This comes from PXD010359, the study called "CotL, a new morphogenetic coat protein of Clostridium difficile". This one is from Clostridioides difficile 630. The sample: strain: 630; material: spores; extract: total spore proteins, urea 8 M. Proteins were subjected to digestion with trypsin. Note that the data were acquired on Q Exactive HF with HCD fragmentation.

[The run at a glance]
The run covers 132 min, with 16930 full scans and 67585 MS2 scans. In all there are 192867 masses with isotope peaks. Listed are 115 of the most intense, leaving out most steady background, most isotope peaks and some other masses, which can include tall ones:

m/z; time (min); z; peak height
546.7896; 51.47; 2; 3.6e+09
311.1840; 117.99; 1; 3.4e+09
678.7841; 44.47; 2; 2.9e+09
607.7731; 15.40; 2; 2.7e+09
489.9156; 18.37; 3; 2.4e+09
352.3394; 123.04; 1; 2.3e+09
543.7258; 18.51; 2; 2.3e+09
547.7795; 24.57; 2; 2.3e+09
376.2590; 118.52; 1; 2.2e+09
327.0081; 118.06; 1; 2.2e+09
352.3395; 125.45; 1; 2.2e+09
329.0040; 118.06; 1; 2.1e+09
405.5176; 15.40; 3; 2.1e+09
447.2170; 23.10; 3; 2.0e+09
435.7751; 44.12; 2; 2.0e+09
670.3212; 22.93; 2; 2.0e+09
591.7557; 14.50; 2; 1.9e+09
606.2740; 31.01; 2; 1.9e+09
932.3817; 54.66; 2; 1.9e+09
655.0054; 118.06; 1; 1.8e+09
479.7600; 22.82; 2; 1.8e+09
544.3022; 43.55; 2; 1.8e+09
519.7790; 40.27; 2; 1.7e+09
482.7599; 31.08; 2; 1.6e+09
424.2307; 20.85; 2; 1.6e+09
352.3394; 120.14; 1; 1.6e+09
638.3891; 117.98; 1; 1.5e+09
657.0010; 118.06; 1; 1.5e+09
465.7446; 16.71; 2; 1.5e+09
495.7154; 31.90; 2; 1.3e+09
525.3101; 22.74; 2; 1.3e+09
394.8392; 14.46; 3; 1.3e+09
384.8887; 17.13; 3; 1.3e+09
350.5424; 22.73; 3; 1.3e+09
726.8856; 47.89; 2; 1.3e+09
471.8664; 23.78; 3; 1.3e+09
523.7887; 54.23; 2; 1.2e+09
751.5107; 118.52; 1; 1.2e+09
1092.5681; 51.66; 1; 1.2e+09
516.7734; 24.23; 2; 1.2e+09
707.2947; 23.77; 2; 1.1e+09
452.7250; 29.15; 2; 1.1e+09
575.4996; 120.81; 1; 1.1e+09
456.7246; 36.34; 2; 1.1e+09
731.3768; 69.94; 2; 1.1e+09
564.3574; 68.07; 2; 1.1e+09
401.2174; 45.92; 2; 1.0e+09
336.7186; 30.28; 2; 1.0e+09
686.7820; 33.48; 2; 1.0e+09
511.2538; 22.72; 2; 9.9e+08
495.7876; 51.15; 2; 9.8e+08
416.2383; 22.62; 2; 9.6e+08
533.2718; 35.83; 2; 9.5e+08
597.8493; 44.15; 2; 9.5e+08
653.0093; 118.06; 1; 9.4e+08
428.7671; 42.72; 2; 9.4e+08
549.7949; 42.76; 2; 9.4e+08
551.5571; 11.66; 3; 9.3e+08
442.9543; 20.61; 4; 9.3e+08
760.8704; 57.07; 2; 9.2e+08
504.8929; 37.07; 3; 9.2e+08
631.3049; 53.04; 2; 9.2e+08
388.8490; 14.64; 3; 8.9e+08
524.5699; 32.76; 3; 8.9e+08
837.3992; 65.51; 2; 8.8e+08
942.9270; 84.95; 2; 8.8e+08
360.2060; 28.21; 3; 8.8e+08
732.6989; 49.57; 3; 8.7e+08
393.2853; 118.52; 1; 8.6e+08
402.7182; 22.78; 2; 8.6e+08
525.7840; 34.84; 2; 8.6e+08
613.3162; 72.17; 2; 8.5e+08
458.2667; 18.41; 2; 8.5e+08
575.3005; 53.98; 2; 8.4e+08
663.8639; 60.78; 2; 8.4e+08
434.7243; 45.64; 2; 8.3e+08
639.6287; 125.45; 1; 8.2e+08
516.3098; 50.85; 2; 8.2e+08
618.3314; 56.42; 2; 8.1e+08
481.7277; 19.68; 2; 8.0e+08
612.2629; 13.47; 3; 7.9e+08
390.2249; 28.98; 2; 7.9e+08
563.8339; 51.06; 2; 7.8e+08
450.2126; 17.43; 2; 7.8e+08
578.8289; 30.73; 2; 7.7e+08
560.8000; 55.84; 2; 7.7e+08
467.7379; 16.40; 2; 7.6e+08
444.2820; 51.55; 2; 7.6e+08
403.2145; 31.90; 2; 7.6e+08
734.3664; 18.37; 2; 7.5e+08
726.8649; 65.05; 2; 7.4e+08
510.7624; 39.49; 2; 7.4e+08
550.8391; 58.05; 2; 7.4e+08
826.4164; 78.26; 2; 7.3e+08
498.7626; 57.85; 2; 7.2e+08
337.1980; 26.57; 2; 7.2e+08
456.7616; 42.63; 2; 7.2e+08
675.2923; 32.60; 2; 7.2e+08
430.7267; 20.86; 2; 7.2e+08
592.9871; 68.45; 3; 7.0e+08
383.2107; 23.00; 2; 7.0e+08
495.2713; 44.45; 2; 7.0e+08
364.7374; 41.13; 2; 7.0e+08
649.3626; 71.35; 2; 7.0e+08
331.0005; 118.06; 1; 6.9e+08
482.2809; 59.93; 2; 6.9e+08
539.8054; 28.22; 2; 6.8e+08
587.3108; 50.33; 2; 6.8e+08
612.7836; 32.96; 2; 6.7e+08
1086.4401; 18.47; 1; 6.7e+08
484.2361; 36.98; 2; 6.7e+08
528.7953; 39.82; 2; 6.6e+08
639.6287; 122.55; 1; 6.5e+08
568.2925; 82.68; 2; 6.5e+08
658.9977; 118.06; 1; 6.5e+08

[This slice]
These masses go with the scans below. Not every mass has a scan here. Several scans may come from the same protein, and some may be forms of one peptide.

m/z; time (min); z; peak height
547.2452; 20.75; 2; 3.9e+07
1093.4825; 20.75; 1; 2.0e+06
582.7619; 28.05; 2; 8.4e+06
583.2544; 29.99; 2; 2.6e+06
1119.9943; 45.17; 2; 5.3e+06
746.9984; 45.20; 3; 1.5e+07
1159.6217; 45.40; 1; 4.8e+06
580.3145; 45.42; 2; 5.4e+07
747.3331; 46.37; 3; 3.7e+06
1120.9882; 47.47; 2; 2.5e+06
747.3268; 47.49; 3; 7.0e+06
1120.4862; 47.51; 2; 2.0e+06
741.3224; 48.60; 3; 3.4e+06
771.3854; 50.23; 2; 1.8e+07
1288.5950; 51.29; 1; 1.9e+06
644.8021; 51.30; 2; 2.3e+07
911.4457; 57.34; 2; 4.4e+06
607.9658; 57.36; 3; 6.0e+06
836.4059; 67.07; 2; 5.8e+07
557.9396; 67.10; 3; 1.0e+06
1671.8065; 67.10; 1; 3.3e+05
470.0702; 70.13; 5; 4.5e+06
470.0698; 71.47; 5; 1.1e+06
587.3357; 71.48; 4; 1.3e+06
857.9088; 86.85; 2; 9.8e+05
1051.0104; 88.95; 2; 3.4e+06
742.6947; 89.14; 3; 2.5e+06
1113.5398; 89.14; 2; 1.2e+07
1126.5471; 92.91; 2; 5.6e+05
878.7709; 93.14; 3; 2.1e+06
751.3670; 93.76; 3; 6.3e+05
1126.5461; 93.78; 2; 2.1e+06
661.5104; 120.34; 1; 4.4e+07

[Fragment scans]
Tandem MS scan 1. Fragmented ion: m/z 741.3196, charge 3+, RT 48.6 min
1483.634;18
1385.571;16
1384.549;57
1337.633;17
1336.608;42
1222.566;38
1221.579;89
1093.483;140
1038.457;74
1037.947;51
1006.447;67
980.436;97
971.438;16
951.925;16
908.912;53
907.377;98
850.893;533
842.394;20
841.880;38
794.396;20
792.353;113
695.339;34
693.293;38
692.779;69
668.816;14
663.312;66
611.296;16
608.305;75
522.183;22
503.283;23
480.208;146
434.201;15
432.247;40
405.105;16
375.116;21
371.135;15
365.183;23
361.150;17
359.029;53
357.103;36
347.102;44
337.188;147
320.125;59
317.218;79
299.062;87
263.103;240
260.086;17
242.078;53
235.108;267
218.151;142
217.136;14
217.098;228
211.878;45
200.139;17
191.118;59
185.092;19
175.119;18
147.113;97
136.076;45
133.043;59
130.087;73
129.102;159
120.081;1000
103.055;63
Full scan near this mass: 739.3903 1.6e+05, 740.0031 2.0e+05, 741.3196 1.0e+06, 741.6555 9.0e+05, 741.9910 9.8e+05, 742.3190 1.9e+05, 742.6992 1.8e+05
Assignments:
147.113: y1 +K
218.151: y2 +A
317.218: y3 +V
432.247: y4 +D
503.283: y5 +A
663.312: y6 +C(+57.02)
792.353: y7 +E
907.377: y8 +D
1006.447: y9 +V
1093.483: y10 +S
1221.579: y11 +K
611.296: y11++
1336.608: y12 +D
850.893: y16++
951.925: y18++ +SD
980.436: y19++ +G
1037.947: y20++ +D
263.103: b2 +FD
320.125: b3 +G
522.183: b5 +SD
129.102: y1-H2O
130.087: y1-NH3
200.139: y2-H2O
841.880: y16-H2O++
971.438: y19-H2O++
235.108: a2
242.078: int. DGS-H2O
260.086: int. DGS
347.102: int. C(+57.02)AD
365.183: int. PN(-17.03)GL
375.116: int. DGSD
405.105: int. DEC(+57.02)
480.208: int. PN(-17.03)GLD
608.305: int. PN(-17.03)GLDK
120.081: imm F
133.043: imm C(cam)
1038.457: y20++ isotope
Interpretation: FDGSDPN(-17.03)GLDKSVDEC(+57.02)ADVAK
P(correct): 0.70

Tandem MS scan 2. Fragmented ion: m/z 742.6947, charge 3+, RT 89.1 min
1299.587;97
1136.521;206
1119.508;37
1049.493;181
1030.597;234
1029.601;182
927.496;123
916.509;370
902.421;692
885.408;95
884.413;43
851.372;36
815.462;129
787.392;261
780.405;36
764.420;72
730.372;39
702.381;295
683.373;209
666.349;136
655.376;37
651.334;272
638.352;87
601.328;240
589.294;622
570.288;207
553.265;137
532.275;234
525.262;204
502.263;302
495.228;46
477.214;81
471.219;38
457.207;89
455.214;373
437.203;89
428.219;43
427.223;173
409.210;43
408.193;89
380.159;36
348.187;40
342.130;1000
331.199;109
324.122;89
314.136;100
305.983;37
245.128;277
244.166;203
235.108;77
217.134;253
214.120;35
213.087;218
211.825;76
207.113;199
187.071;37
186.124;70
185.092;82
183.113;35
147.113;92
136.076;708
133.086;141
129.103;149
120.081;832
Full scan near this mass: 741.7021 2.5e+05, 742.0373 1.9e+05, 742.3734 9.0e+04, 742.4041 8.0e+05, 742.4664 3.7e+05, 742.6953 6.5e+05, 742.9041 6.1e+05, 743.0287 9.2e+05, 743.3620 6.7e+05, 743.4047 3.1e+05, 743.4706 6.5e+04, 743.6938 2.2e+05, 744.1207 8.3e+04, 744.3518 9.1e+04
Assignments:
147.113: y1 +K
244.166: y2 +P
331.199: y3 +S
502.263: y5 +GN
601.328: y6 +V
730.372: y7 +E
787.392: y8 +G
902.421: y9 +D
1049.493: y10 +F
1136.521: y11 +S
1299.587: y12 +Y
471.219: b5
570.288: b6 +V
683.373: b7 +L
927.496: b9 +PF
129.103: y1-H2O
428.219: y4-NH3
214.120: y4-H2O++
884.413: y9-H2O
553.265: b6-NH3
666.349: b7-NH3
655.376: a7
185.092: int. SP
187.071: int. GE
207.113: int. SF-CO
217.134: int. PF-CO
235.108: int. SF
245.128: int. PF
408.193: int. PFY
120.081: imm F
136.076: imm Y
Interpretation: LGGENVLPFYSFDGEVGNSPK
P(correct): 0.99

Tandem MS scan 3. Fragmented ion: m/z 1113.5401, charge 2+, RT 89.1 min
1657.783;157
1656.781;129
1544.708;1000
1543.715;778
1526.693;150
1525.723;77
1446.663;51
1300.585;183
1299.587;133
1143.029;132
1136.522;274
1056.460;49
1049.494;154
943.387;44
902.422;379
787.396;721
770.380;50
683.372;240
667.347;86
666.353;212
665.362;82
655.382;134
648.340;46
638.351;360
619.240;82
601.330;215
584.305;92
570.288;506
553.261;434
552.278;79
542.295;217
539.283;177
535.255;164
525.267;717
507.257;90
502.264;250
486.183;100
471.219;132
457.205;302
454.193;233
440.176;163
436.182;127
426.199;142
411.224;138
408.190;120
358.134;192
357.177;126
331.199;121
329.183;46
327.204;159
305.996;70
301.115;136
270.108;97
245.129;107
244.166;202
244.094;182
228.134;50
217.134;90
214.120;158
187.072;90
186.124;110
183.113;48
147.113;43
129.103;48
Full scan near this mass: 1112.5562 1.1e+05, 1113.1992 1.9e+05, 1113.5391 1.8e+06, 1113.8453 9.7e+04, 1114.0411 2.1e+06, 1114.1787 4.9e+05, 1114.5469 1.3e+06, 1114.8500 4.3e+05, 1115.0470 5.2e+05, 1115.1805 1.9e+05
Same neutral mass as scan 2, in a different charge state and at about the same time. Shared peaks include that scan's y3, y5, y6, y8, y9, y10, y11 and y12.
Assignments:
147.113: y1 +K
244.166: y2 +P
331.199: y3 +S
502.264: y5 +GN
601.330: y6 +V
787.396: y8 +GE
902.422: y9 +D
1049.494: y10 +F
1136.522: y11 +S
1299.587: y12 +Y
1446.663: y13 +F
1543.715: y14 +P
1656.781: y15 +L
228.134: b3 +LGG
357.177: b4 +E
471.219: b5 +N
570.288: b6 +V
683.372: b7 +L
129.103: y1-H2O
584.305: y6-NH3
1526.693: y14-NH3
454.193: b5-NH3
552.278: b6-H2O
553.261: b6-NH3
665.362: b7-H2O
666.353: b7-NH3
329.183: a4
542.295: a6
655.382: a7
186.124: int. NV-CO
187.072: int. GE
214.120: int. NV
217.134: int. PF-CO
244.094: int. EN
245.129: int. PF
301.115: int. GEN
327.204: int. NVL
358.134: int. GGEN
408.190: int. PFY
1300.585: y12 isotope
1544.708: y14 isotope
1657.783: y15 isotope
Interpretation: LGGENVLPFYSFDGEVGNSPK
P(correct): 0.99

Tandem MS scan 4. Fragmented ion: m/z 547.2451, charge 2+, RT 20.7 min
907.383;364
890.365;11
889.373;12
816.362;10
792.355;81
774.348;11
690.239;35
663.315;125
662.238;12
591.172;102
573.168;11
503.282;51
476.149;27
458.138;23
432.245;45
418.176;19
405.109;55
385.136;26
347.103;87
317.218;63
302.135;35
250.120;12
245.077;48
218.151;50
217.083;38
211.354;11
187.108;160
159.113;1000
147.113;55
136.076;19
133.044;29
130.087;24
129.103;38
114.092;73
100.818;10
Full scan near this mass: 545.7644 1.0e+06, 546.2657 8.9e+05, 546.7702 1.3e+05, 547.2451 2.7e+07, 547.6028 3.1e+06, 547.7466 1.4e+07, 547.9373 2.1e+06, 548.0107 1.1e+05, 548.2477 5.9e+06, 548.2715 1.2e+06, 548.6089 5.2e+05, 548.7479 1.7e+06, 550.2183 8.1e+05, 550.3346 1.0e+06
Assignments:
147.113: y1 +K
218.151: y2 +A
317.218: y3 +V
432.245: y4 +D
503.282: y5 +A
663.315: y6 +C(+57.02)
792.355: y7 +E
907.383: y8 +D
187.108: b2 +SV
302.135: b3 +D
129.103: y1-H2O
130.087: y1-NH3
774.348: y7-H2O
889.373: y8-H2O
159.113: a2
217.083: int. DE-CO
245.077: int. DE
347.103: int. C(+57.02)AD
405.109: int. DEC(+57.02)
133.044: imm C(cam)
Interpretation: SVDEC(+57.02)ADVAK
P(correct): 0.99

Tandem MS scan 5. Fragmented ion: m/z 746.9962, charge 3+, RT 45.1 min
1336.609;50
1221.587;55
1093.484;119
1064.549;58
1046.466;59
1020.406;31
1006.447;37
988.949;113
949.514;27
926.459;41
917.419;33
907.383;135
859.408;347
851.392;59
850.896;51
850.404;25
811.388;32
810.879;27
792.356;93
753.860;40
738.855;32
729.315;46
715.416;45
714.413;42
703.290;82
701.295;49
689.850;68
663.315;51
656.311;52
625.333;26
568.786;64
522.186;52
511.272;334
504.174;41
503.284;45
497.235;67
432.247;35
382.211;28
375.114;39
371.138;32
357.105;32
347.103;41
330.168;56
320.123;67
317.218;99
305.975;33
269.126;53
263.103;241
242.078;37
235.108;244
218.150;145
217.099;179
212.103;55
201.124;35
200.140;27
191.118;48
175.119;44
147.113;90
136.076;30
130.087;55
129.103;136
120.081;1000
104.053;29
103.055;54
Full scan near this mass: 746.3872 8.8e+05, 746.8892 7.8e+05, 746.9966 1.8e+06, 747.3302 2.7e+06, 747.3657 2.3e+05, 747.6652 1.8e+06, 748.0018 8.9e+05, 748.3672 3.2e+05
Relative to scan 4, the neutral mass is about 1145.49 Da heavier. Recurring here: scan 4's y1, y2, y3, y4, y5, y6, y7 and y8.
Assignments:
147.113: y1 +K
218.150: y2 +A
317.218: y3 +V
432.247: y4 +D
503.284: y5 +A
663.315: y6 +C(+57.02)
792.356: y7 +E
907.383: y8 +D
1006.447: y9 +V
1093.484: y10 +S
1221.587: y11 +K
1336.609: y12 +D
753.860: y14++ +GL
810.879: y15++ +N
859.408: y16++ +P
988.949: y19++ +GSD
1046.466: y20++ +D
263.103: b2 +FD
320.123: b3 +G
522.186: b5 +SD
129.103: y1-H2O
130.087: y1-NH3
200.140: y2-H2O
201.124: y2-NH3
850.404: y16-H2O++
850.896: y16-NH3++
504.174: b5-H2O
235.108: a2
212.103: int. PN
269.126: int. PNG
347.103: int. C(+57.02)AD
375.114: int. DGSD
382.211: int. PNGL
497.235: int. PNGLD
625.333: int. PNGLDK
120.081: imm F
811.388: y15++ isotope
851.392: y16-NH3++ isotope
Interpretation: FDGSDPNGLDKSVDEC(+57.02)ADVAK
P(correct): 0.99

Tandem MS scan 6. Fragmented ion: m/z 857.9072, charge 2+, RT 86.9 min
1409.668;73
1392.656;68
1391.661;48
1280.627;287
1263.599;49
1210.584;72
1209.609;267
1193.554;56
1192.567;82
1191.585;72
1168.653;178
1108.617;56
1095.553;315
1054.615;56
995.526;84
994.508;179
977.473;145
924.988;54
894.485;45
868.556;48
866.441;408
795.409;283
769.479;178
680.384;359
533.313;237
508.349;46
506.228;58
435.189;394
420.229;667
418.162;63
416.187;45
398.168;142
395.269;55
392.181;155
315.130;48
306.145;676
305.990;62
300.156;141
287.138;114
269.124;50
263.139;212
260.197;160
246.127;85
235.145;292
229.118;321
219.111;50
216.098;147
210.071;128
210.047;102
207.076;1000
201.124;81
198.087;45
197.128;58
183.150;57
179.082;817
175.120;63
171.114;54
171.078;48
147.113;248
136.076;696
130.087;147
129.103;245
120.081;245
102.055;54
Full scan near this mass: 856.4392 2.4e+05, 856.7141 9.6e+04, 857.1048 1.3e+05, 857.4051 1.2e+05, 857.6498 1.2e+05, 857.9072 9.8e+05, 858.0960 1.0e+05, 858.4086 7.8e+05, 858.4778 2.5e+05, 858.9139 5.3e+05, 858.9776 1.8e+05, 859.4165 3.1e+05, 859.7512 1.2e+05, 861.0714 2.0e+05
Assignments:
147.113: y1 +K
260.197: y2 +L
420.229: y3 +C(+57.02)
533.313: y4 +I
680.384: y5 +F
795.409: y6 +D
866.441: y7 +A
994.508: y8 +Q
1095.553: y9 +T
1209.609: y10 +N
1280.627: y11 +A
1409.668: y12 +E
207.076: b1 +(+43.01)-Y
306.145: b2 +V
435.189: b3 +E
506.228: b4 +A
129.103: y1-H2O
130.087: y1-NH3
977.473: y8-NH3
1191.585: y10-H2O
1192.567: y10-NH3
1263.599: y11-NH3
1391.661: y12-H2O
1392.656: y12-NH3
179.082: a1
198.087: int. NT-H2O
201.124: int. VE-CO
216.098: int. NT
229.118: int. VE
269.124: int. ANT-H2O
287.138: int. ANT
300.156: int. VEA
315.130: int. EAN
102.055: imm E
120.081: imm F
136.076: imm Y
Interpretation: (+43.01)-YVEANTQADFIC(+57.02)LK
P(correct): 0.85

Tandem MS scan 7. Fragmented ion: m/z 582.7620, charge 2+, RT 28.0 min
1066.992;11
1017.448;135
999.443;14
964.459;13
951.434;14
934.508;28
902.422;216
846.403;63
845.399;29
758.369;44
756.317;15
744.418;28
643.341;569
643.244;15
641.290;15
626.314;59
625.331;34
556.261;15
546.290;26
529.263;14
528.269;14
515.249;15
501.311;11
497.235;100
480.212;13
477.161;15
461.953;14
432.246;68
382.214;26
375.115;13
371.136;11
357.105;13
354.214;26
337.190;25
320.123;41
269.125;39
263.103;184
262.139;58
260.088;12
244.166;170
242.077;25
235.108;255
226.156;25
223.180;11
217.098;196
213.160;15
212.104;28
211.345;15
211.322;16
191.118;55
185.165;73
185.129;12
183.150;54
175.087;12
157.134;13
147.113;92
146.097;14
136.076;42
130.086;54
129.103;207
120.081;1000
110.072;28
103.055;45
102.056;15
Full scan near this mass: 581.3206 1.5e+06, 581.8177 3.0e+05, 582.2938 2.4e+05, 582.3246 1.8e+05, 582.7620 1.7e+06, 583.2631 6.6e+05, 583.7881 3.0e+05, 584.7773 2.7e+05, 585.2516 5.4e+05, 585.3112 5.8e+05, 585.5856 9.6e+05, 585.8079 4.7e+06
Compared with scan 5, the neutral mass is about 1074.46 Da lighter. Shared peaks include scan 5's b2, b3 and y1.
Assignments:
147.113: y1 +K
262.139: y2 +D
432.246: y4 +GL
546.290: y5 +N
643.341: y6 +P
758.369: y7 +D
845.399: y8 +S
902.422: y9 +G
1017.448: y10 +D
263.103: b2 +FD
320.123: b3 +G
129.103: y1-H2O
130.086: y1-NH3
529.263: y5-NH3
625.331: y6-H2O
626.314: y6-NH3
999.443: y10-H2O
235.108: a2
212.104: int. PN
242.077: int. DGS-H2O
260.088: int. DGS
269.125: int. PNG
375.115: int. DGSD
497.235: int. PNGLD
120.081: imm F
Interpretation: FDGSDPNGLDK
P(correct): 0.99

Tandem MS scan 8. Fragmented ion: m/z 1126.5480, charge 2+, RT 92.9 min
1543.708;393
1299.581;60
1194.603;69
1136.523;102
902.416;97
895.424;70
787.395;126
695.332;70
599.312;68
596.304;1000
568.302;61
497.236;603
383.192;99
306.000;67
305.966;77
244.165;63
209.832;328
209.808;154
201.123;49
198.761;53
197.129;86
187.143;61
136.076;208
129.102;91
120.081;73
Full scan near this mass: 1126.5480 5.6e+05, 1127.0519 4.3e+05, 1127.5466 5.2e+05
Against scan 3, this peptide measures about 26.02 Da heavier. Recurring here: that scan's y2, y8, y9, y11, y12 and y14. Moved by the same mass: that scan's b4 to 383.192, b5 to 497.236, b6 to 596.304.
Assignments:
244.165: y2 +PK
787.395: y8
902.416: y9 +D
1136.523: y11 +SF
1299.581: y12 +Y
1543.708: y14 +PF
197.129: b2 +(+26.02)-LG
383.192: b4 +GE
497.236: b5 +N
596.304: b6 +V
129.102: y1-H2O
120.081: imm F
136.076: imm Y
Interpretation: (+26.02)-LGGENVLPFYSFDGEVGNSPK
P(correct): 0.90

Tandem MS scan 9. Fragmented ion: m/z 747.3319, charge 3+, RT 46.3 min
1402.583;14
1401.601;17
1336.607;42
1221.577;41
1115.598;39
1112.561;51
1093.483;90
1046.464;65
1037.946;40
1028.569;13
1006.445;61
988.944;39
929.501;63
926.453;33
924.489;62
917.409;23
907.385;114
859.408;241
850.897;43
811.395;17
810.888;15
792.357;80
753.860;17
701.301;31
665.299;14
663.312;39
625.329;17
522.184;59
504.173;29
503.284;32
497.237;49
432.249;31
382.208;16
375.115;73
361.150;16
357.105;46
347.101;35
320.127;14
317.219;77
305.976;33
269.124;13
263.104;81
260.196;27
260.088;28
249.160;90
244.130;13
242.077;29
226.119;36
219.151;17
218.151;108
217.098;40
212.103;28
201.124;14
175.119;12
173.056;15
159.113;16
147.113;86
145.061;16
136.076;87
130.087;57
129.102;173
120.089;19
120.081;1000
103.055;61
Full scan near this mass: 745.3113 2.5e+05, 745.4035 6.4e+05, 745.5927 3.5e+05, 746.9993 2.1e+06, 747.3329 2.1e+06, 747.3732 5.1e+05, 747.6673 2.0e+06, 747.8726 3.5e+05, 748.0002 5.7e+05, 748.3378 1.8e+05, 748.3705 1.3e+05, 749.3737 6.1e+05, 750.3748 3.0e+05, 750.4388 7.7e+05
Assignments:
147.113: y1 +K
218.151: y2 +A
317.219: y3 +V
159.113: y3++
432.249: y4 +D
503.284: y5 +A
663.312: y6 +C(+57.02)
792.357: y7 +E
907.385: y8 +D
1006.445: y9 +V
1093.483: y10 +S
1221.577: y11 +K
1336.607: y12 +D
753.860: y14++ +GL
810.888: y15++ +N
859.408: y16++ +P
988.944: y19++ +GSD
1046.464: y20++ +D
263.104: b2 +FD
320.127: b3 +G
522.184: b5 +SD
129.102: y1-H2O
130.087: y1-NH3
201.124: y2-NH3
850.897: y16-NH3++
504.173: b5-H2O
1037.946: b20-H2O++
145.061: int. GS
173.056: int. DG
212.103: int. PN
242.077: int. DGS-H2O
244.130: int. DK
260.088: int. DGS
269.124: int. PNG
347.101: int. C(+57.02)AD
375.115: int. DGSD
382.208: int. PNGL
497.237: int. PNGLD
625.329: int. PNGLDK
120.081: imm F
811.395: y15++ isotope
Interpretation: FDGSDPNGLDKSVDEC(+57.02)ADVAK isolated at M+1
P(correct): 0.99

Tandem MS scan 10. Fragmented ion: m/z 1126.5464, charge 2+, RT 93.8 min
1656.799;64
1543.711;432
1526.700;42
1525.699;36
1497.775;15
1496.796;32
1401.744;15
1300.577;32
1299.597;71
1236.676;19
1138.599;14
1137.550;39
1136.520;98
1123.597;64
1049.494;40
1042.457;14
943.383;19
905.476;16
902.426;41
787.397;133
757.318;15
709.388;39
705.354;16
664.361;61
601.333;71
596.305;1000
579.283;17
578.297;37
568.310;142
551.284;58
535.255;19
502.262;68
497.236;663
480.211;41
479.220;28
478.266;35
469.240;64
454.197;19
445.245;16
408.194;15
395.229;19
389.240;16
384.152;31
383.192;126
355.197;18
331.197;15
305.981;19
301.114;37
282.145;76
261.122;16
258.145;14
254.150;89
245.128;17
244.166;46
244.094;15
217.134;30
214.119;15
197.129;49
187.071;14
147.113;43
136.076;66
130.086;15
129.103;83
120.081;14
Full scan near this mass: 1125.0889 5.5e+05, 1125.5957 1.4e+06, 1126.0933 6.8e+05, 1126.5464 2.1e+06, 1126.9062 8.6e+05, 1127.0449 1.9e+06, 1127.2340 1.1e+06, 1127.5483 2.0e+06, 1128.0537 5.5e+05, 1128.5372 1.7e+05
Same precursor as scan 8. The peaks in common include scan 8's b5, b6, y2, y8, y9, y11, y12 and y14.
Assignments:
147.113: y1 +K
244.166: y2 +P
331.197: y3 +S
445.245: y4 +N
502.262: y5 +G
601.333: y6 +V
787.397: y8 +GE
902.426: y9 +D
1049.494: y10 +F
1136.520: y11 +S
1299.597: y12 +Y
1543.711: y14 +PF
1656.799: y15 +L
197.129: b2 +(+26.02)-LG
254.150: b3 +G
383.192: b4 +E
497.236: b5 +N
596.305: b6 +V
709.388: b7 +L
129.103: y1-H2O
130.086: y1-NH3
1525.699: y14-H2O
479.220: b5-H2O
480.211: b5-NH3
578.297: b6-H2O
579.283: b6-NH3
355.197: a4
469.240: a5
568.310: a6
187.071: int. GE
214.119: int. NV
217.134: int. PF-CO
244.094: int. EN
245.128: int. PF
301.114: int. GEN
408.194: int. PFY
757.318: int. PFYSFD
120.081: imm F
136.076: imm Y
1526.700: y14-H2O isotope
Interpretation: (+26.02)-LGGENVLPFYSFDGEVGNSPK
P(correct): 0.85

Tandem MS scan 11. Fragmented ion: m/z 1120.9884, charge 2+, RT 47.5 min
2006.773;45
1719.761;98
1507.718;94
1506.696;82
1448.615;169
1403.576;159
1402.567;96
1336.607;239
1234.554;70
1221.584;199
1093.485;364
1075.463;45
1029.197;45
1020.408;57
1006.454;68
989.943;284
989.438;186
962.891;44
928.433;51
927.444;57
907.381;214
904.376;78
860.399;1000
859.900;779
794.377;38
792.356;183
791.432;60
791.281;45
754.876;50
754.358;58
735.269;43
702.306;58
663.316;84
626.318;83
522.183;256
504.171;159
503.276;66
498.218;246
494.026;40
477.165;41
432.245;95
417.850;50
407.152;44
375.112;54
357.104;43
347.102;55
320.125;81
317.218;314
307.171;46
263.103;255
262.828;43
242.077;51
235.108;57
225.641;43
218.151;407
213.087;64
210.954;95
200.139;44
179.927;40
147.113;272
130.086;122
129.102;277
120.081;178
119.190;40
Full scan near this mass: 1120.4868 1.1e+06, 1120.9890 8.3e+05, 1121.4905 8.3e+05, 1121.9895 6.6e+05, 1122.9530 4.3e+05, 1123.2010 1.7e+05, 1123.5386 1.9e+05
Assignments:
147.113: y1 +K
218.151: y2 +A
317.218: y3 +V
432.245: y4 +D
503.276: y5 +A
663.316: y6 +C(+57.02)
792.356: y7 +E
907.381: y8 +D
1006.454: y9 +V
1093.485: y10 +S
1221.584: y11 +K
1336.607: y12 +D
1506.696: y14 +GL
859.900: y16++ +PN(+0.98)
989.438: y19++ +GSD
263.103: b2 +FD
320.125: b3 +G
407.152: b4 +S
522.183: b5 +D
791.281: b8 +PN(+0.98)G
904.376: b9 +L
1448.615: b14
129.102: y1-H2O
130.086: y1-NH3
200.139: y2-H2O
1075.463: y10-H2O
504.171: b5-H2O
235.108: a2
213.087: int. DP
347.102: int. C(+57.02)AD
375.112: int. DGSD
498.218: int. PN(+0.98)GLD
626.318: int. PN(+0.98)GLDK
120.081: imm F
860.399: y16++ isotope
989.943: y19++ isotope
Interpretation: FDGSDPN(+0.98)GLDKSVDEC(+57.02)ADVAK isolated at M+1
P(correct): 0.90

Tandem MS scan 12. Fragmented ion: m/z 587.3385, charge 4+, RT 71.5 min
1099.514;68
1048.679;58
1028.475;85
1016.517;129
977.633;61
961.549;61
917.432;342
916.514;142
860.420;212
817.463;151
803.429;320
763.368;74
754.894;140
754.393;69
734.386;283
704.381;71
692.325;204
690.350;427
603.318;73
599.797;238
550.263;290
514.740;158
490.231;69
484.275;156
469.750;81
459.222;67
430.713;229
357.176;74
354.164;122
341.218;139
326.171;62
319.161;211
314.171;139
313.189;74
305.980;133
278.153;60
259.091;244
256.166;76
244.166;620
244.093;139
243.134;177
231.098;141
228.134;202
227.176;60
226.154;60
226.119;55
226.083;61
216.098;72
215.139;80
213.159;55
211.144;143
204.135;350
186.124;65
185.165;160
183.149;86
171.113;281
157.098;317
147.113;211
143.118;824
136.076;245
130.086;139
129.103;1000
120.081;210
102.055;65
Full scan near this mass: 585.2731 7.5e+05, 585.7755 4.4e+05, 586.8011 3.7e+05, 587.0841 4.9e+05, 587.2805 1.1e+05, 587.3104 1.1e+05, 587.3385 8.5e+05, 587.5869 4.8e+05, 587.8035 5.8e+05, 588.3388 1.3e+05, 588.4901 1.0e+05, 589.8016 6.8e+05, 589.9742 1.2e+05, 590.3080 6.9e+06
Assignments:
147.113: y1 +K
204.135: y2 +G
319.161: y3 +D
357.176: y6++ +HEK
1028.475: y10
514.740: y10++
1099.514: y11 +A
550.263: y11++
599.797: y12++ +V
754.393: y15++ +PLV
171.113: b2 +AV
484.275: b5 +IEA
1048.679: b10
129.103: y1-H2O
130.086: y1-NH3
186.124: y2-H2O
143.118: a2
216.098: int. AGS
228.134: int. VAG
314.171: int. IEA
102.055: imm E
754.894: y15++ isotope
Interpretation: AVIEAIKLPLVVAGSGNHEKDGK isolated at M+1
P(correct): 0.99

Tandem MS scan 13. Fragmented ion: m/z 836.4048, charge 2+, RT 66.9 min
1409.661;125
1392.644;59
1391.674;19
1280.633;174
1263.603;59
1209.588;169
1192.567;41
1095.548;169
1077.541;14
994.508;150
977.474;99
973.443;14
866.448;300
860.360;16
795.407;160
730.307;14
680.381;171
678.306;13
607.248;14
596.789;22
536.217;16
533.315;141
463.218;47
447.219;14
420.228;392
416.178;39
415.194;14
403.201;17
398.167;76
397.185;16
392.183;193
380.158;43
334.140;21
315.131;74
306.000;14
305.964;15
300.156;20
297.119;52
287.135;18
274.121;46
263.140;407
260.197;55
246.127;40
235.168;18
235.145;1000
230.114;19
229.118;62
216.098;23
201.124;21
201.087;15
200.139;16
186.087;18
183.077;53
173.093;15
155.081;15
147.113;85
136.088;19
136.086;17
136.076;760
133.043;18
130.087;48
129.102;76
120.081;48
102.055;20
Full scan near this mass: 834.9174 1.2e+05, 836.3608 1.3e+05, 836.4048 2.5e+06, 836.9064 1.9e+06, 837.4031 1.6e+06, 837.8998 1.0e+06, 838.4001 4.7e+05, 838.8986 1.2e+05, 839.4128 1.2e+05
Compared with scan 6, the neutral mass is about 43.00 Da lighter. Recurring here: scan 6's y5, y6, y7, y8, y9, y10, y11 and y12. Moved by the same mass: that scan's b2 to 263.140, b3 to 392.183, b4 to 463.218.
Assignments:
147.113: y1 +K
260.197: y2 +L
420.228: y3 +C(+57.02)
533.315: y4 +I
680.381: y5 +F
795.407: y6 +D
866.448: y7 +A
994.508: y8 +Q
1095.548: y9 +T
1209.588: y10 +N
1280.633: y11 +A
1409.661: y12 +E
263.140: b2 +YV
392.183: b3 +E
463.218: b4 +A
678.306: b6 +NT
129.102: y1-H2O
130.087: y1-NH3
403.201: y3-NH3
977.474: y8-NH3
1077.541: y9-H2O
1192.567: y10-NH3
596.789: y10-NH3++
1263.603: y11-NH3
1391.674: y12-H2O
1392.644: y12-NH3
235.145: a2
173.093: int. EA-CO
183.077: int. EA-H2O
186.087: int. AN
201.087: int. EA
201.124: int. VE-CO
216.098: int. NT
229.118: int. VE
230.114: int. TQ
246.127: int. IC(+57.02)-CO
274.121: int. IC(+57.02)
287.135: int. ANT
297.119: int. EAN-H2O
300.156: int. VEA
315.131: int. EAN
334.140: int. ADF
415.194: int. ANTQ
416.178: int. EANT
536.217: int. DFIC(+57.02)
102.055: imm E
120.081: imm F
133.043: imm C(cam)
136.076: imm Y
Interpretation: YVEANTQADFIC(+57.02)LK
P(correct): 0.99

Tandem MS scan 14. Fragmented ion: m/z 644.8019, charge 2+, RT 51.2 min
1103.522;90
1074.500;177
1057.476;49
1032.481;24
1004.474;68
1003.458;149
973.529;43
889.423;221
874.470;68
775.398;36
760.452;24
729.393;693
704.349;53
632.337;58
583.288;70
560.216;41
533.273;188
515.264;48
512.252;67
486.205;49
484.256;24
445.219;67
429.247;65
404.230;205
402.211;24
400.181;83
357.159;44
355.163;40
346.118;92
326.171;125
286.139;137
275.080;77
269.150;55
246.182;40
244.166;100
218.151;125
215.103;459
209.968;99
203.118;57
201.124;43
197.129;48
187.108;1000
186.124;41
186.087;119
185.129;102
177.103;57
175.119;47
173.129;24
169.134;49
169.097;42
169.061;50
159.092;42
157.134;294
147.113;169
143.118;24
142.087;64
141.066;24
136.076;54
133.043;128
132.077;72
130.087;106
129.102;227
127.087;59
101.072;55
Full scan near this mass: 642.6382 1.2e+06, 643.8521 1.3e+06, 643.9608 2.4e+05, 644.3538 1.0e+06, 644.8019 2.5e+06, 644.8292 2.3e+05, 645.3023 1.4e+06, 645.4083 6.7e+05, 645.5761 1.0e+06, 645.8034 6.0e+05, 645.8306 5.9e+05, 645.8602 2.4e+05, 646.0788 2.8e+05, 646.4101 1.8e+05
Assignments:
147.113: y1 +K
218.151: y2 +A
404.230: y3 +W
533.273: y4 +E
632.337: y5 +V
729.393: y6 +P
889.423: y7 +C(+57.02)
445.219: y7++
1003.458: y8 +N
1074.500: y9 +A
215.103: b2 +DV
286.139: b3 +A
400.181: b4 +N
560.216: b5 +C(+57.02)
129.102: y1-H2O
130.087: y1-NH3
201.124: y2-NH3
515.264: y4-H2O
1057.476: y9-NH3
187.108: a2
169.134: int. PV-CO
186.087: int. AN
197.129: int. PV
275.080: int. NC(+57.02)
326.171: int. PVE
346.118: int. ANC(+57.02)
357.159: int. C(+57.02)PV
486.205: int. C(+57.02)PVE
512.252: int. PVEW
583.288: int. PVEWA
133.043: imm C(cam)
159.092: imm W
Interpretation: DVANC(+57.02)PVEWAK
P(correct): 0.99

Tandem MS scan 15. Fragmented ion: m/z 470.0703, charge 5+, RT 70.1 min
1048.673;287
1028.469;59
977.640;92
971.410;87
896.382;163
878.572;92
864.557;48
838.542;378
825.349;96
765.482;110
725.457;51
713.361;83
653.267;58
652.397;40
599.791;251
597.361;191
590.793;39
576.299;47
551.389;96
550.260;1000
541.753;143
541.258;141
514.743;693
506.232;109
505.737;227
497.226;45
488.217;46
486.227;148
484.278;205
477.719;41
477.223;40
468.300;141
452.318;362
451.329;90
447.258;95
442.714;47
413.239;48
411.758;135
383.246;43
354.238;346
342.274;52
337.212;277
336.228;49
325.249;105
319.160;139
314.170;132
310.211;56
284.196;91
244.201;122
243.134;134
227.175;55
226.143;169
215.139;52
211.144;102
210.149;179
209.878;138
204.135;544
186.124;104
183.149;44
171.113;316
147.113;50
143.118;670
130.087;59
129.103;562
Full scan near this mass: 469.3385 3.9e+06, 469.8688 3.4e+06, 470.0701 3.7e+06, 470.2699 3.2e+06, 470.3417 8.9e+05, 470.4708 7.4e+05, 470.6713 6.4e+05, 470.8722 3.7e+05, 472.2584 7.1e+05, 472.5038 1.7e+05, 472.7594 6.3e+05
Assignments:
147.113: y1 +K
204.135: y2 +G
319.160: y3 +D
447.258: y4 +K
576.299: y5 +E
713.361: y6 +H
442.714: y8++ +GN
486.227: y9++ +S
1028.469: y10 +G
514.743: y10++
550.260: y11++ +A
599.791: y12++ +V
171.113: b2 +AV
284.196: b3 +I
413.239: b4 +E
484.278: b5 +A
597.361: b6 +I
725.457: b7 +K
838.542: b8 +L
468.300: b9++ +P
1048.673: b10 +L
129.103: y1-H2O
130.087: y1-NH3
186.124: y2-H2O
477.223: y9-H2O++
477.719: y9-NH3++
505.737: y10-H2O++
506.232: y10-NH3++
541.258: y11-H2O++
541.753: y11-NH3++
590.793: y12-H2O++
143.118: a2
183.149: int. LP-CO
211.144: int. LP
215.139: int. IE-CO
243.134: int. IE
310.211: int. PLV
314.170: int. IEA
Interpretation: AVIEAIKLPLVVAGSGNHEKDGK isolated at M+1
P(correct): 0.99

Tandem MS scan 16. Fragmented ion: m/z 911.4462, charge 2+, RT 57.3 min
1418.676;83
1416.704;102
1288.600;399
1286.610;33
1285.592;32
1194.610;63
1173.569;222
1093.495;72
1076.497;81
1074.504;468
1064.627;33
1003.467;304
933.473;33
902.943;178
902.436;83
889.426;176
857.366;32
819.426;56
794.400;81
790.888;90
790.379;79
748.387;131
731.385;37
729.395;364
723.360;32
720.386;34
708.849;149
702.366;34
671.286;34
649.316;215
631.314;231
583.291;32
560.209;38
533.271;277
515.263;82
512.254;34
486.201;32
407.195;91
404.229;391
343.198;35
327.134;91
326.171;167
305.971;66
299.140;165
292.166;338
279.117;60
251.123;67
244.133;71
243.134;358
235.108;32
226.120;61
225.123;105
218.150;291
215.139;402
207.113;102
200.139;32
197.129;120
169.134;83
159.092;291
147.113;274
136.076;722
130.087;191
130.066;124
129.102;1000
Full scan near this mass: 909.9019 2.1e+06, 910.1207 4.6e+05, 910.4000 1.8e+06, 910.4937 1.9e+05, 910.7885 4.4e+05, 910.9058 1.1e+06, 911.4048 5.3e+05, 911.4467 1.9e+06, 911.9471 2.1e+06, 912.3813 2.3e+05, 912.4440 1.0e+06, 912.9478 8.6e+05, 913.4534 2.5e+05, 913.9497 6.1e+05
Against scan 14, the neutral mass is about 533.29 Da heavier. Recurring here: that scan's y1, y2, y3, y4, y6, y7, y8 and y9. Shifted by that mass: that scan's b2 to 748.387 (b6 here), b3 to 819.426 (b7 here), b4 to 933.473 (b8 here), b5 to 1093.495 (b9 here).
Assignments:
147.113: y1 +K
218.150: y2 +A
404.229: y3 +W
533.271: y4 +E
729.395: y6 +PV
889.426: y7 +C(+57.02)
1003.467: y8 +N
1074.504: y9 +A
1173.569: y10 +V
1288.600: y11 +D
1416.704: y12 +K
708.849: y12++
790.379: y13++ +Y
243.134: b2 +EL
649.316: b5 +YKD
748.387: b6 +V
819.426: b7 +A
933.473: b8 +N
1093.495: b9 +C(+57.02)
1418.676: b12 +PVE
129.102: y1-H2O
130.087: y1-NH3
200.139: y2-H2O
515.263: y4-H2O
225.123: b2-H2O
631.314: b5-H2O
215.139: a2
902.436: p-H2O++
902.943: p-NH3++
169.134: int. PV-CO
197.129: int. PV
292.166: int. YK
326.171: int. PVE
343.198: int. KDV
407.195: int. YKD
486.201: int. C(+57.02)PVE
512.254: int. PVEW
583.291: int. PVEWA
136.076: imm Y
159.092: imm W
Interpretation: ELYKDVANC(+57.02)PVEWAK
P(correct): 0.99

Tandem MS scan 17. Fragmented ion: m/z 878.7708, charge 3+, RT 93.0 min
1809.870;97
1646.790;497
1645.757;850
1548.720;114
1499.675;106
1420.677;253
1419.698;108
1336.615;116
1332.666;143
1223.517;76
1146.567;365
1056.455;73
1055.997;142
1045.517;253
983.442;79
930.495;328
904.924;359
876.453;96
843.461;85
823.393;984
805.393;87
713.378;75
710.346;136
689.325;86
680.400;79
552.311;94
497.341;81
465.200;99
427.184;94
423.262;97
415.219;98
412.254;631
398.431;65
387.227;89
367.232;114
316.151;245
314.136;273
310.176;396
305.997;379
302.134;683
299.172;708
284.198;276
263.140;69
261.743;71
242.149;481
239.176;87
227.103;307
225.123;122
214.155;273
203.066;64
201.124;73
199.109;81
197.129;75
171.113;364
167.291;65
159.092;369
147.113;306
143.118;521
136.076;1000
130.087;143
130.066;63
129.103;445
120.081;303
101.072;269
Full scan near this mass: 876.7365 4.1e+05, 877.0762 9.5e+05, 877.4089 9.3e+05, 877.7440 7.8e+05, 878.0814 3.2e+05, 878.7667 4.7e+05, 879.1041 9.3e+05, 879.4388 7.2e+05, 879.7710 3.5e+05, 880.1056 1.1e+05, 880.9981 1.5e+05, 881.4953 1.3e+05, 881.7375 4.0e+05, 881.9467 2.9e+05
Assignments:
147.113: y1 +K
310.176: y2 +Y
423.262: y3 +L
552.311: y4 +E
680.400: y5 +K
843.461: y6 +Y
930.495: y7 +S
1045.517: y8 +D
1146.567: y9 +T
1332.666: y10 +W
1419.698: y11 +S
710.346: y11++
1548.720: y12 +E
1645.757: y13 +P
823.393: y13++
904.924: y14++ +Y
171.113: b2 +IG
284.198: b3 +I
412.254: b4 +Q
129.103: y1-H2O
130.087: y1-NH3
143.118: a2
199.109: int. PE-CO
201.124: int. IS
203.066: int. SD
214.155: int. IQ-CO
227.103: int. PE
242.149: int. IQ
263.140: int. VY
299.172: int. GIQ
302.134: int. SDV
314.136: int. PES
316.151: int. ISD
415.219: int. ISDV
465.200: int. SDVY
101.072: imm Q
136.076: imm Y
159.092: imm W
Interpretation: IGIQISDVYPESWTDSYKELYK
P(correct): 0.99

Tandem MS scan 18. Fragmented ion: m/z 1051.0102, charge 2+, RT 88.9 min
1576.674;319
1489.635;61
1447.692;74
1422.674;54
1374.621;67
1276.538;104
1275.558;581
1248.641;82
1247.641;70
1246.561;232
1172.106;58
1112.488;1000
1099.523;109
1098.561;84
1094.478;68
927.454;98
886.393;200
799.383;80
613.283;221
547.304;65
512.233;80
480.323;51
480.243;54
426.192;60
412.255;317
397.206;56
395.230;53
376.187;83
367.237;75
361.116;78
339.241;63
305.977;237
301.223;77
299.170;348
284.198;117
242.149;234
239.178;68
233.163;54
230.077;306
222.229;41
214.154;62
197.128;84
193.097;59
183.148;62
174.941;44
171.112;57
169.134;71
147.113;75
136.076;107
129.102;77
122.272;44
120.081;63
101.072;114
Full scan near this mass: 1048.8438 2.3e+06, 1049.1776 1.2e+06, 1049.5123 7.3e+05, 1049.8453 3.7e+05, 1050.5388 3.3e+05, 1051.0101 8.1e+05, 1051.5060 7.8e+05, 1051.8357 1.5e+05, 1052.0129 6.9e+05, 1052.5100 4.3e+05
Compared with scan 17, the neutral mass is about 533.28 Da lighter. The peaks in common include scan 17's b2, b3, b4 and y1. Shifted by that mass: that scan's y7 to 397.206 (y3 here), y8 to 512.233 (y4 here), y9 to 613.283 (y5 here), y13 to 1112.488 (y9 here).
Assignments:
147.113: y1 +K
397.206: y3 +SY
512.233: y4 +D
613.283: y5 +T
886.393: y7 +SW
1112.488: y9 +PE
1275.558: y10 +Y
1374.621: y11 +V
1489.635: y12 +D
1576.674: y13 +S
171.112: b2 +IG
284.198: b3 +I
412.255: b4 +Q
129.102: y1-H2O
1094.478: y9-H2O
395.230: b4-NH3
214.154: int. IQ-CO
242.149: int. IQ
299.170: int. GIQ
101.072: imm Q
136.076: imm Y
Interpretation: IGIQISDVYPESWTDSYK
P(correct): 0.99

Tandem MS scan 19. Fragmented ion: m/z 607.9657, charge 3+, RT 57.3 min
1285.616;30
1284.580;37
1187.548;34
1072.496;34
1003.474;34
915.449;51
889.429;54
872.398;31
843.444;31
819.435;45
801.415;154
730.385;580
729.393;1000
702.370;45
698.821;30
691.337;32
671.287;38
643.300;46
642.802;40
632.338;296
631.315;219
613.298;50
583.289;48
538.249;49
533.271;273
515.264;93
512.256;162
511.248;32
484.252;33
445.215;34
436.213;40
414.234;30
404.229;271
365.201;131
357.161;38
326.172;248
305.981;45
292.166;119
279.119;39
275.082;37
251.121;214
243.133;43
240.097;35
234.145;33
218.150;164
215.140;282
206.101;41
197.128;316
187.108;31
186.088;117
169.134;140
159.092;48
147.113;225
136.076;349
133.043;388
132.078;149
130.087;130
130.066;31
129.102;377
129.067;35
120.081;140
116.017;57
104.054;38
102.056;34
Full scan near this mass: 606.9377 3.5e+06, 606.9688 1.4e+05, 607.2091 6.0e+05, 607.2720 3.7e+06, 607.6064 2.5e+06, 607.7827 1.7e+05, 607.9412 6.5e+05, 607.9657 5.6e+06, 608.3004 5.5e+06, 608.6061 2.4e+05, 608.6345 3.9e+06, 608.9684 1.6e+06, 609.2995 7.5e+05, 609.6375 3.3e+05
The same neutral mass as scan 16, at another charge and at about the same time. The peaks in common include scan 16's b7, y1, y2, y3, y4, y6, y7 and y8.
Assignments:
147.113: y1 +K
218.150: y2 +A
404.229: y3 +W
533.271: y4 +E
632.338: y5 +V
729.393: y6 +P
365.201: y6++
889.429: y7 +C(+57.02)
445.215: y7++
1003.474: y8 +N
243.133: b2 +EL
819.435: b7
129.102: y1-H2O
130.087: y1-NH3
515.264: y4-H2O
872.398: y7-NH3
436.213: y7-H2O++
631.315: b5-H2O
730.385: b6-H2O
801.415: b7-H2O
915.449: b8-H2O
538.249: b9-H2O++
102.056: a1
215.140: a2
169.134: int. PV-CO
186.088: int. AN
197.128: int. PV
275.082: int. NC(+57.02)
292.166: int. YK
326.172: int. PVE
357.161: int. C(+57.02)PV
414.234: int. KDVA
583.289: int. PVEWA
133.043: imm C(cam)
136.076: imm Y
159.092: imm W
Interpretation: ELYKDVANC(+57.02)PVEWAK
P(correct): 0.99

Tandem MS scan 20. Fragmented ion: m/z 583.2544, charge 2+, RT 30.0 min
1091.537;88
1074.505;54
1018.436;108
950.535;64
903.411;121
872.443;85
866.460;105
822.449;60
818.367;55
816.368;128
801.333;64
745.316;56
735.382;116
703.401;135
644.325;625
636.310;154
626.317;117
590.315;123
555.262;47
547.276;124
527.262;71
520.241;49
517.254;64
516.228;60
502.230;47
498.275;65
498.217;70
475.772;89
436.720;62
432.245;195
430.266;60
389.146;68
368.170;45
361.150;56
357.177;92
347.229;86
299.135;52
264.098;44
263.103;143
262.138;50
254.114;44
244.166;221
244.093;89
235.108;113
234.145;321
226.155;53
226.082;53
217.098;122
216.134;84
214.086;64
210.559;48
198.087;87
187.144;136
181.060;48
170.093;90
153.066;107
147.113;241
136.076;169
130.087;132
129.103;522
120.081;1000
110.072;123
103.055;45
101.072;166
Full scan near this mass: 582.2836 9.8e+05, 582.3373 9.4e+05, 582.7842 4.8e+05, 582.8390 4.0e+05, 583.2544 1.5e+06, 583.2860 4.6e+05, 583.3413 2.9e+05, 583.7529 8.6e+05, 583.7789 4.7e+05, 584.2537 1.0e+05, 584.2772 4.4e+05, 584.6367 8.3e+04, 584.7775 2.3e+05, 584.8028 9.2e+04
Compared with scan 7, the neutral mass is about 0.98 Da heavier. Recurring here: that scan's b2, y1, y2 and y4. Shifted by that mass: that scan's y5 to 547.276, y6 to 644.325, y9 to 903.411, y10 to 1018.436.
Assignments:
147.113: y1 +K
262.138: y2 +D
432.245: y4 +GL
547.276: y5 +N(+0.98)
644.325: y6 +P
903.411: y9 +GSD
1018.436: y10 +D
263.103: b2 +FD
129.103: y1-H2O
130.087: y1-NH3
626.317: y6-H2O
389.146: b4-H2O
235.108: a2
498.217: int. PN(+0.98)GLD
120.081: imm F
Interpretation: FDGSDPN(+0.98)GLDK
P(correct): 0.98

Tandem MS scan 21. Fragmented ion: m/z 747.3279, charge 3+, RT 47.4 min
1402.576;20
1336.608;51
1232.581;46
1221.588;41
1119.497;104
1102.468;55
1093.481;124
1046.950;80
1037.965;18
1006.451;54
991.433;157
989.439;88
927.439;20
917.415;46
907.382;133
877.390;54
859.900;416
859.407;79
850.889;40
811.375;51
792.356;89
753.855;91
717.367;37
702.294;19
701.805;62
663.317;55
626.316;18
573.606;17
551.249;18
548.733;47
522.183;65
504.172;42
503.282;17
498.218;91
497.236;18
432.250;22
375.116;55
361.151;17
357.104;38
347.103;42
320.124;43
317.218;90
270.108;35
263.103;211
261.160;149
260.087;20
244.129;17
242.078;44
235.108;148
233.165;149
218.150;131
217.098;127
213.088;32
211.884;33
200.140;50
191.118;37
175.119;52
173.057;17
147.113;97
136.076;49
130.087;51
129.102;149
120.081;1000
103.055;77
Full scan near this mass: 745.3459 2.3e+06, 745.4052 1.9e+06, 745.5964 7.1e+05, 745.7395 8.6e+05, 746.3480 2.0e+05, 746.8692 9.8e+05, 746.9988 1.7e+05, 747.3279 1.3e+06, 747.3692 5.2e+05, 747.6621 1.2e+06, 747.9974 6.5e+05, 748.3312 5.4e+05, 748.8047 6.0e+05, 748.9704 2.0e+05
Against scan 5, this peptide measures about 1.00 Da heavier. Shared peaks include scan 5's y6, y7, y8, y9, y10, y11, y12 and y14++. Moved by the same mass, divided by the ion's charge: that scan's y15++ to 811.375, y16++ to 859.900, y19++ to 989.439, y20++ to 1046.950.
Assignments:
147.113: y1 +K
218.150: y2 +A
317.218: y3 +V
432.250: y4 +D
503.282: y5 +A
663.317: y6 +C(+57.02)
792.356: y7 +E
907.382: y8 +D
1006.451: y9 +V
1093.481: y10 +S
1221.588: y11 +K
1336.608: y12 +D
753.855: y14++ +GL
811.375: y15++ +N(+0.98)
859.900: y16++ +P
917.415: y17++ +D
989.439: y19++ +GS
1046.950: y20++ +D
263.103: b2 +FD
320.124: b3 +G
522.183: b5 +SD
129.102: y1-H2O
130.087: y1-NH3
200.140: y2-H2O
850.889: y16-H2O++
504.172: b5-H2O
235.108: a2
173.057: int. DG
213.088: int. DP
242.078: int. DGS-H2O
244.129: int. DK
260.087: int. DGS
270.108: int. PN(+0.98)G
347.103: int. C(+57.02)AD
375.116: int. DGSD
498.218: int. PN(+0.98)GLD
626.316: int. PN(+0.98)GLDK
120.081: imm F
Interpretation: FDGSDPN(+0.98)GLDKSVDEC(+57.02)ADVAK
P(correct): 0.98

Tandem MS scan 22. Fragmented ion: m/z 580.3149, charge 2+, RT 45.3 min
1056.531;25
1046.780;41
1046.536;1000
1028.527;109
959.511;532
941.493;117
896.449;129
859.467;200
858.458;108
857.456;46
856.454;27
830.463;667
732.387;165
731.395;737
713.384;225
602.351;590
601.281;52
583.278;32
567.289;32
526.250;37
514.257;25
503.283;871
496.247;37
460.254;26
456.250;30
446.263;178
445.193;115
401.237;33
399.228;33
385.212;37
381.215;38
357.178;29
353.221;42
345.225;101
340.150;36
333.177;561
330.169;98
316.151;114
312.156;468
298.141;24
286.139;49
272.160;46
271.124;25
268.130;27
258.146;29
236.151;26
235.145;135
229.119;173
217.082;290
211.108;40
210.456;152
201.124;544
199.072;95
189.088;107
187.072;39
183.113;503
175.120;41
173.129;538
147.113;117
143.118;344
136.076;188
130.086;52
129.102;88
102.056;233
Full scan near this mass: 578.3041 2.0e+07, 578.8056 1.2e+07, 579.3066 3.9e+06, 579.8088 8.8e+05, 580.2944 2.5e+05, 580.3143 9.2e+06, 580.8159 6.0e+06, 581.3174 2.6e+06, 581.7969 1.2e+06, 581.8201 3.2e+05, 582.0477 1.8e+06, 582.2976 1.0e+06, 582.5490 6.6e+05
Assignments:
147.113: y1 +K
333.177: y3 +GE
446.263: y4 +I
503.283: y5 +G
602.351: y6 +V
731.395: y7 +E
830.463: y8 +V
959.511: y9 +E
1046.536: y10 +S
201.124: b2 +IS
330.169: b3 +E
129.102: y1-H2O
130.086: y1-NH3
258.146: y2-H2O
316.151: y3-NH3
713.384: y7-H2O
941.493: y9-H2O
1028.527: y10-H2O
183.113: b2-H2O
312.156: b3-H2O
173.129: a2
187.072: int. GE
189.088: int. SE-CO
199.072: int. SE-H2O
211.108: int. EV-H2O
217.082: int. SE
229.119: int. EV
268.130: int. EVG-H2O
286.139: int. EVG
357.178: int. GIGE
385.212: int. VEVG
445.193: int. SEVE
102.056: imm E
Interpretation: ISEVEVGIGEK
P(correct): 0.99

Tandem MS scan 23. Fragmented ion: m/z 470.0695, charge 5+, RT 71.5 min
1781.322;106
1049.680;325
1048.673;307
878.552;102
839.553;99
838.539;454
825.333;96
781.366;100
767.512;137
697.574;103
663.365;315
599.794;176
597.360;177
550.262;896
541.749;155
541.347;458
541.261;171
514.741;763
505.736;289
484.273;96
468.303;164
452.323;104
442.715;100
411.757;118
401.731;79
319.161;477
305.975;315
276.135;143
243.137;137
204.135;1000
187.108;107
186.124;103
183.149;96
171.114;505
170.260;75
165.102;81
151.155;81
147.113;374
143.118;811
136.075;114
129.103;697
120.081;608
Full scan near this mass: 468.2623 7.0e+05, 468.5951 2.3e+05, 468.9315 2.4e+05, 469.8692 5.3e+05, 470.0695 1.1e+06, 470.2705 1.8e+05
Assignments:
147.113: y1 +K
204.135: y2 +G
319.161: y3 +D
442.715: y8++
514.741: y10++ +GS
550.262: y11++ +A
599.794: y12++ +V
171.114: b2 +AV
484.273: b5 +IEA
597.360: b6 +I
838.539: b8 +KL
468.303: b9++ +P
1048.673: b10 +L
129.103: y1-H2O
186.124: y2-H2O
187.108: y2-NH3
505.736: y10-H2O++
541.749: y11-NH3++
143.118: a2
452.323: int. IKLP
1049.680: b10 isotope
Interpretation: AVIEAIKLPLVVAGSGNHEKDGK isolated at M+1
P(correct): 0.99

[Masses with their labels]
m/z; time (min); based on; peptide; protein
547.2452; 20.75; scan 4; SVDEC(+57.02)ADVAK; Bifunctional carbon monoxide dehydrogenase/acetyl-CoA synthase, subunit delta (Q189S1)
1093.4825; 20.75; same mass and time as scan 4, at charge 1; SVDEC(+57.02)ADVAK; Bifunctional carbon monoxide dehydrogenase/acetyl-CoA synthase, subunit delta (Q189S1)
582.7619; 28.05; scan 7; FDGSDPNGLDK; Bifunctional carbon monoxide dehydrogenase/acetyl-CoA synthase, subunit delta (Q189S1)
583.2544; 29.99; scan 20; FDGSDPN(+0.98)GLDK; Bifunctional carbon monoxide dehydrogenase/acetyl-CoA synthase, subunit delta (Q189S1)
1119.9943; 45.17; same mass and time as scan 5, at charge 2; FDGSDPNGLDKSVDEC(+57.02)ADVAK; Bifunctional carbon monoxide dehydrogenase/acetyl-CoA synthase, subunit delta (Q189S1)
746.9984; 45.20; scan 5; FDGSDPNGLDKSVDEC(+57.02)ADVAK; Bifunctional carbon monoxide dehydrogenase/acetyl-CoA synthase, subunit delta (Q189S1)
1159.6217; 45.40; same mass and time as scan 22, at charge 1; ISEVEVGIGEK; Bifunctional carbon monoxide dehydrogenase/acetyl-CoA synthase, subunit delta (Q189S1)
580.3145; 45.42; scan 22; ISEVEVGIGEK; Bifunctional carbon monoxide dehydrogenase/acetyl-CoA synthase, subunit delta (Q189S1)
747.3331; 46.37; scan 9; FDGSDPNGLDKSVDEC(+57.02)ADVAK isolated at M+1; Bifunctional carbon monoxide dehydrogenase/acetyl-CoA synthase, subunit delta (Q189S1)
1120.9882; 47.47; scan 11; FDGSDPN(+0.98)GLDKSVDEC(+57.02)ADVAK isolated at M+1; Bifunctional carbon monoxide dehydrogenase/acetyl-CoA synthase, subunit delta (Q189S1)
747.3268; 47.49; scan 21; FDGSDPN(+0.98)GLDKSVDEC(+57.02)ADVAK; Bifunctional carbon monoxide dehydrogenase/acetyl-CoA synthase, subunit delta (Q189S1)
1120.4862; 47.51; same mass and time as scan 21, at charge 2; FDGSDPN(+0.98)GLDKSVDEC(+57.02)ADVAK; Bifunctional carbon monoxide dehydrogenase/acetyl-CoA synthase, subunit delta (Q189S1)
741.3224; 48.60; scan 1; FDGSDPN(-17.03)GLDKSVDEC(+57.02)ADVAK (uncertain); Bifunctional carbon monoxide dehydrogenase/acetyl-CoA synthase, subunit delta (Q189S1), if the peptide is right
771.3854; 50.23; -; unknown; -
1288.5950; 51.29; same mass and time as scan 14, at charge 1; DVANC(+57.02)PVEWAK; Bifunctional carbon monoxide dehydrogenase/acetyl-CoA synthase, subunit delta (Q189S1)
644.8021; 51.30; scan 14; DVANC(+57.02)PVEWAK; Bifunctional carbon monoxide dehydrogenase/acetyl-CoA synthase, subunit delta (Q189S1)
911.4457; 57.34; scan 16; ELYKDVANC(+57.02)PVEWAK; Bifunctional carbon monoxide dehydrogenase/acetyl-CoA synthase, subunit delta (Q189S1)
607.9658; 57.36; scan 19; ELYKDVANC(+57.02)PVEWAK; Bifunctional carbon monoxide dehydrogenase/acetyl-CoA synthase, subunit delta (Q189S1)
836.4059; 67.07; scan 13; YVEANTQADFIC(+57.02)LK; Bifunctional carbon monoxide dehydrogenase/acetyl-CoA synthase, subunit delta (Q189S1)
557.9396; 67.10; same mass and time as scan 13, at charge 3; YVEANTQADFIC(+57.02)LK; Bifunctional carbon monoxide dehydrogenase/acetyl-CoA synthase, subunit delta (Q189S1)
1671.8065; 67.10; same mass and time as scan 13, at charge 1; YVEANTQADFIC(+57.02)LK; Bifunctional carbon monoxide dehydrogenase/acetyl-CoA synthase, subunit delta (Q189S1)
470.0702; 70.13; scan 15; AVIEAIKLPLVVAGSGNHEKDGK isolated at M+1; Bifunctional carbon monoxide dehydrogenase/acetyl-CoA synthase, subunit delta (Q189S1)
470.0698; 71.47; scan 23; AVIEAIKLPLVVAGSGNHEKDGK isolated at M+1; Bifunctional carbon monoxide dehydrogenase/acetyl-CoA synthase, subunit delta (Q189S1)
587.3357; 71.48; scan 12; AVIEAIKLPLVVAGSGNHEKDGK isolated at M+1; Bifunctional carbon monoxide dehydrogenase/acetyl-CoA synthase, subunit delta (Q189S1)
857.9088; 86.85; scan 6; (+43.01)-YVEANTQADFIC(+57.02)LK; Bifunctional carbon monoxide dehydrogenase/acetyl-CoA synthase, subunit delta (Q189S1)
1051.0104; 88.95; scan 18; IGIQISDVYPESWTDSYK; Bifunctional carbon monoxide dehydrogenase/acetyl-CoA synthase, subunit delta (Q189S1)
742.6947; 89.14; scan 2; LGGENVLPFYSFDGEVGNSPK; Bifunctional carbon monoxide dehydrogenase/acetyl-CoA synthase, subunit delta (Q189S1)
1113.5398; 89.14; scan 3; LGGENVLPFYSFDGEVGNSPK; Bifunctional carbon monoxide dehydrogenase/acetyl-CoA synthase, subunit delta (Q189S1)
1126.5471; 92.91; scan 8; (+26.02)-LGGENVLPFYSFDGEVGNSPK; Bifunctional carbon monoxide dehydrogenase/acetyl-CoA synthase, subunit delta (Q189S1)
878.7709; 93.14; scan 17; IGIQISDVYPESWTDSYKELYK; Bifunctional carbon monoxide dehydrogenase/acetyl-CoA synthase, subunit delta (Q189S1)
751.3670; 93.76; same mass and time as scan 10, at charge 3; (+26.02)-LGGENVLPFYSFDGEVGNSPK; Bifunctional carbon monoxide dehydrogenase/acetyl-CoA synthase, subunit delta (Q189S1)
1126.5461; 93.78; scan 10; (+26.02)-LGGENVLPFYSFDGEVGNSPK; Bifunctional carbon monoxide dehydrogenase/acetyl-CoA synthase, subunit delta (Q189S1)
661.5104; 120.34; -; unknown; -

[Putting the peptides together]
- Scans 2, 3, 4, 5, 6, 7, 8, 9, 10, 11, 12, 13, 14, 15, 16, 17, 18, 19, 20, 21, 22 and 23: 11 peptides of Bifunctional carbon monoxide dehydrogenase/acetyl-CoA synthase, subunit delta (CD630_07250, Q189S1). These scans cover residues 14-24 and 28-139 of its 314 residues. Scan 1 may belong here too.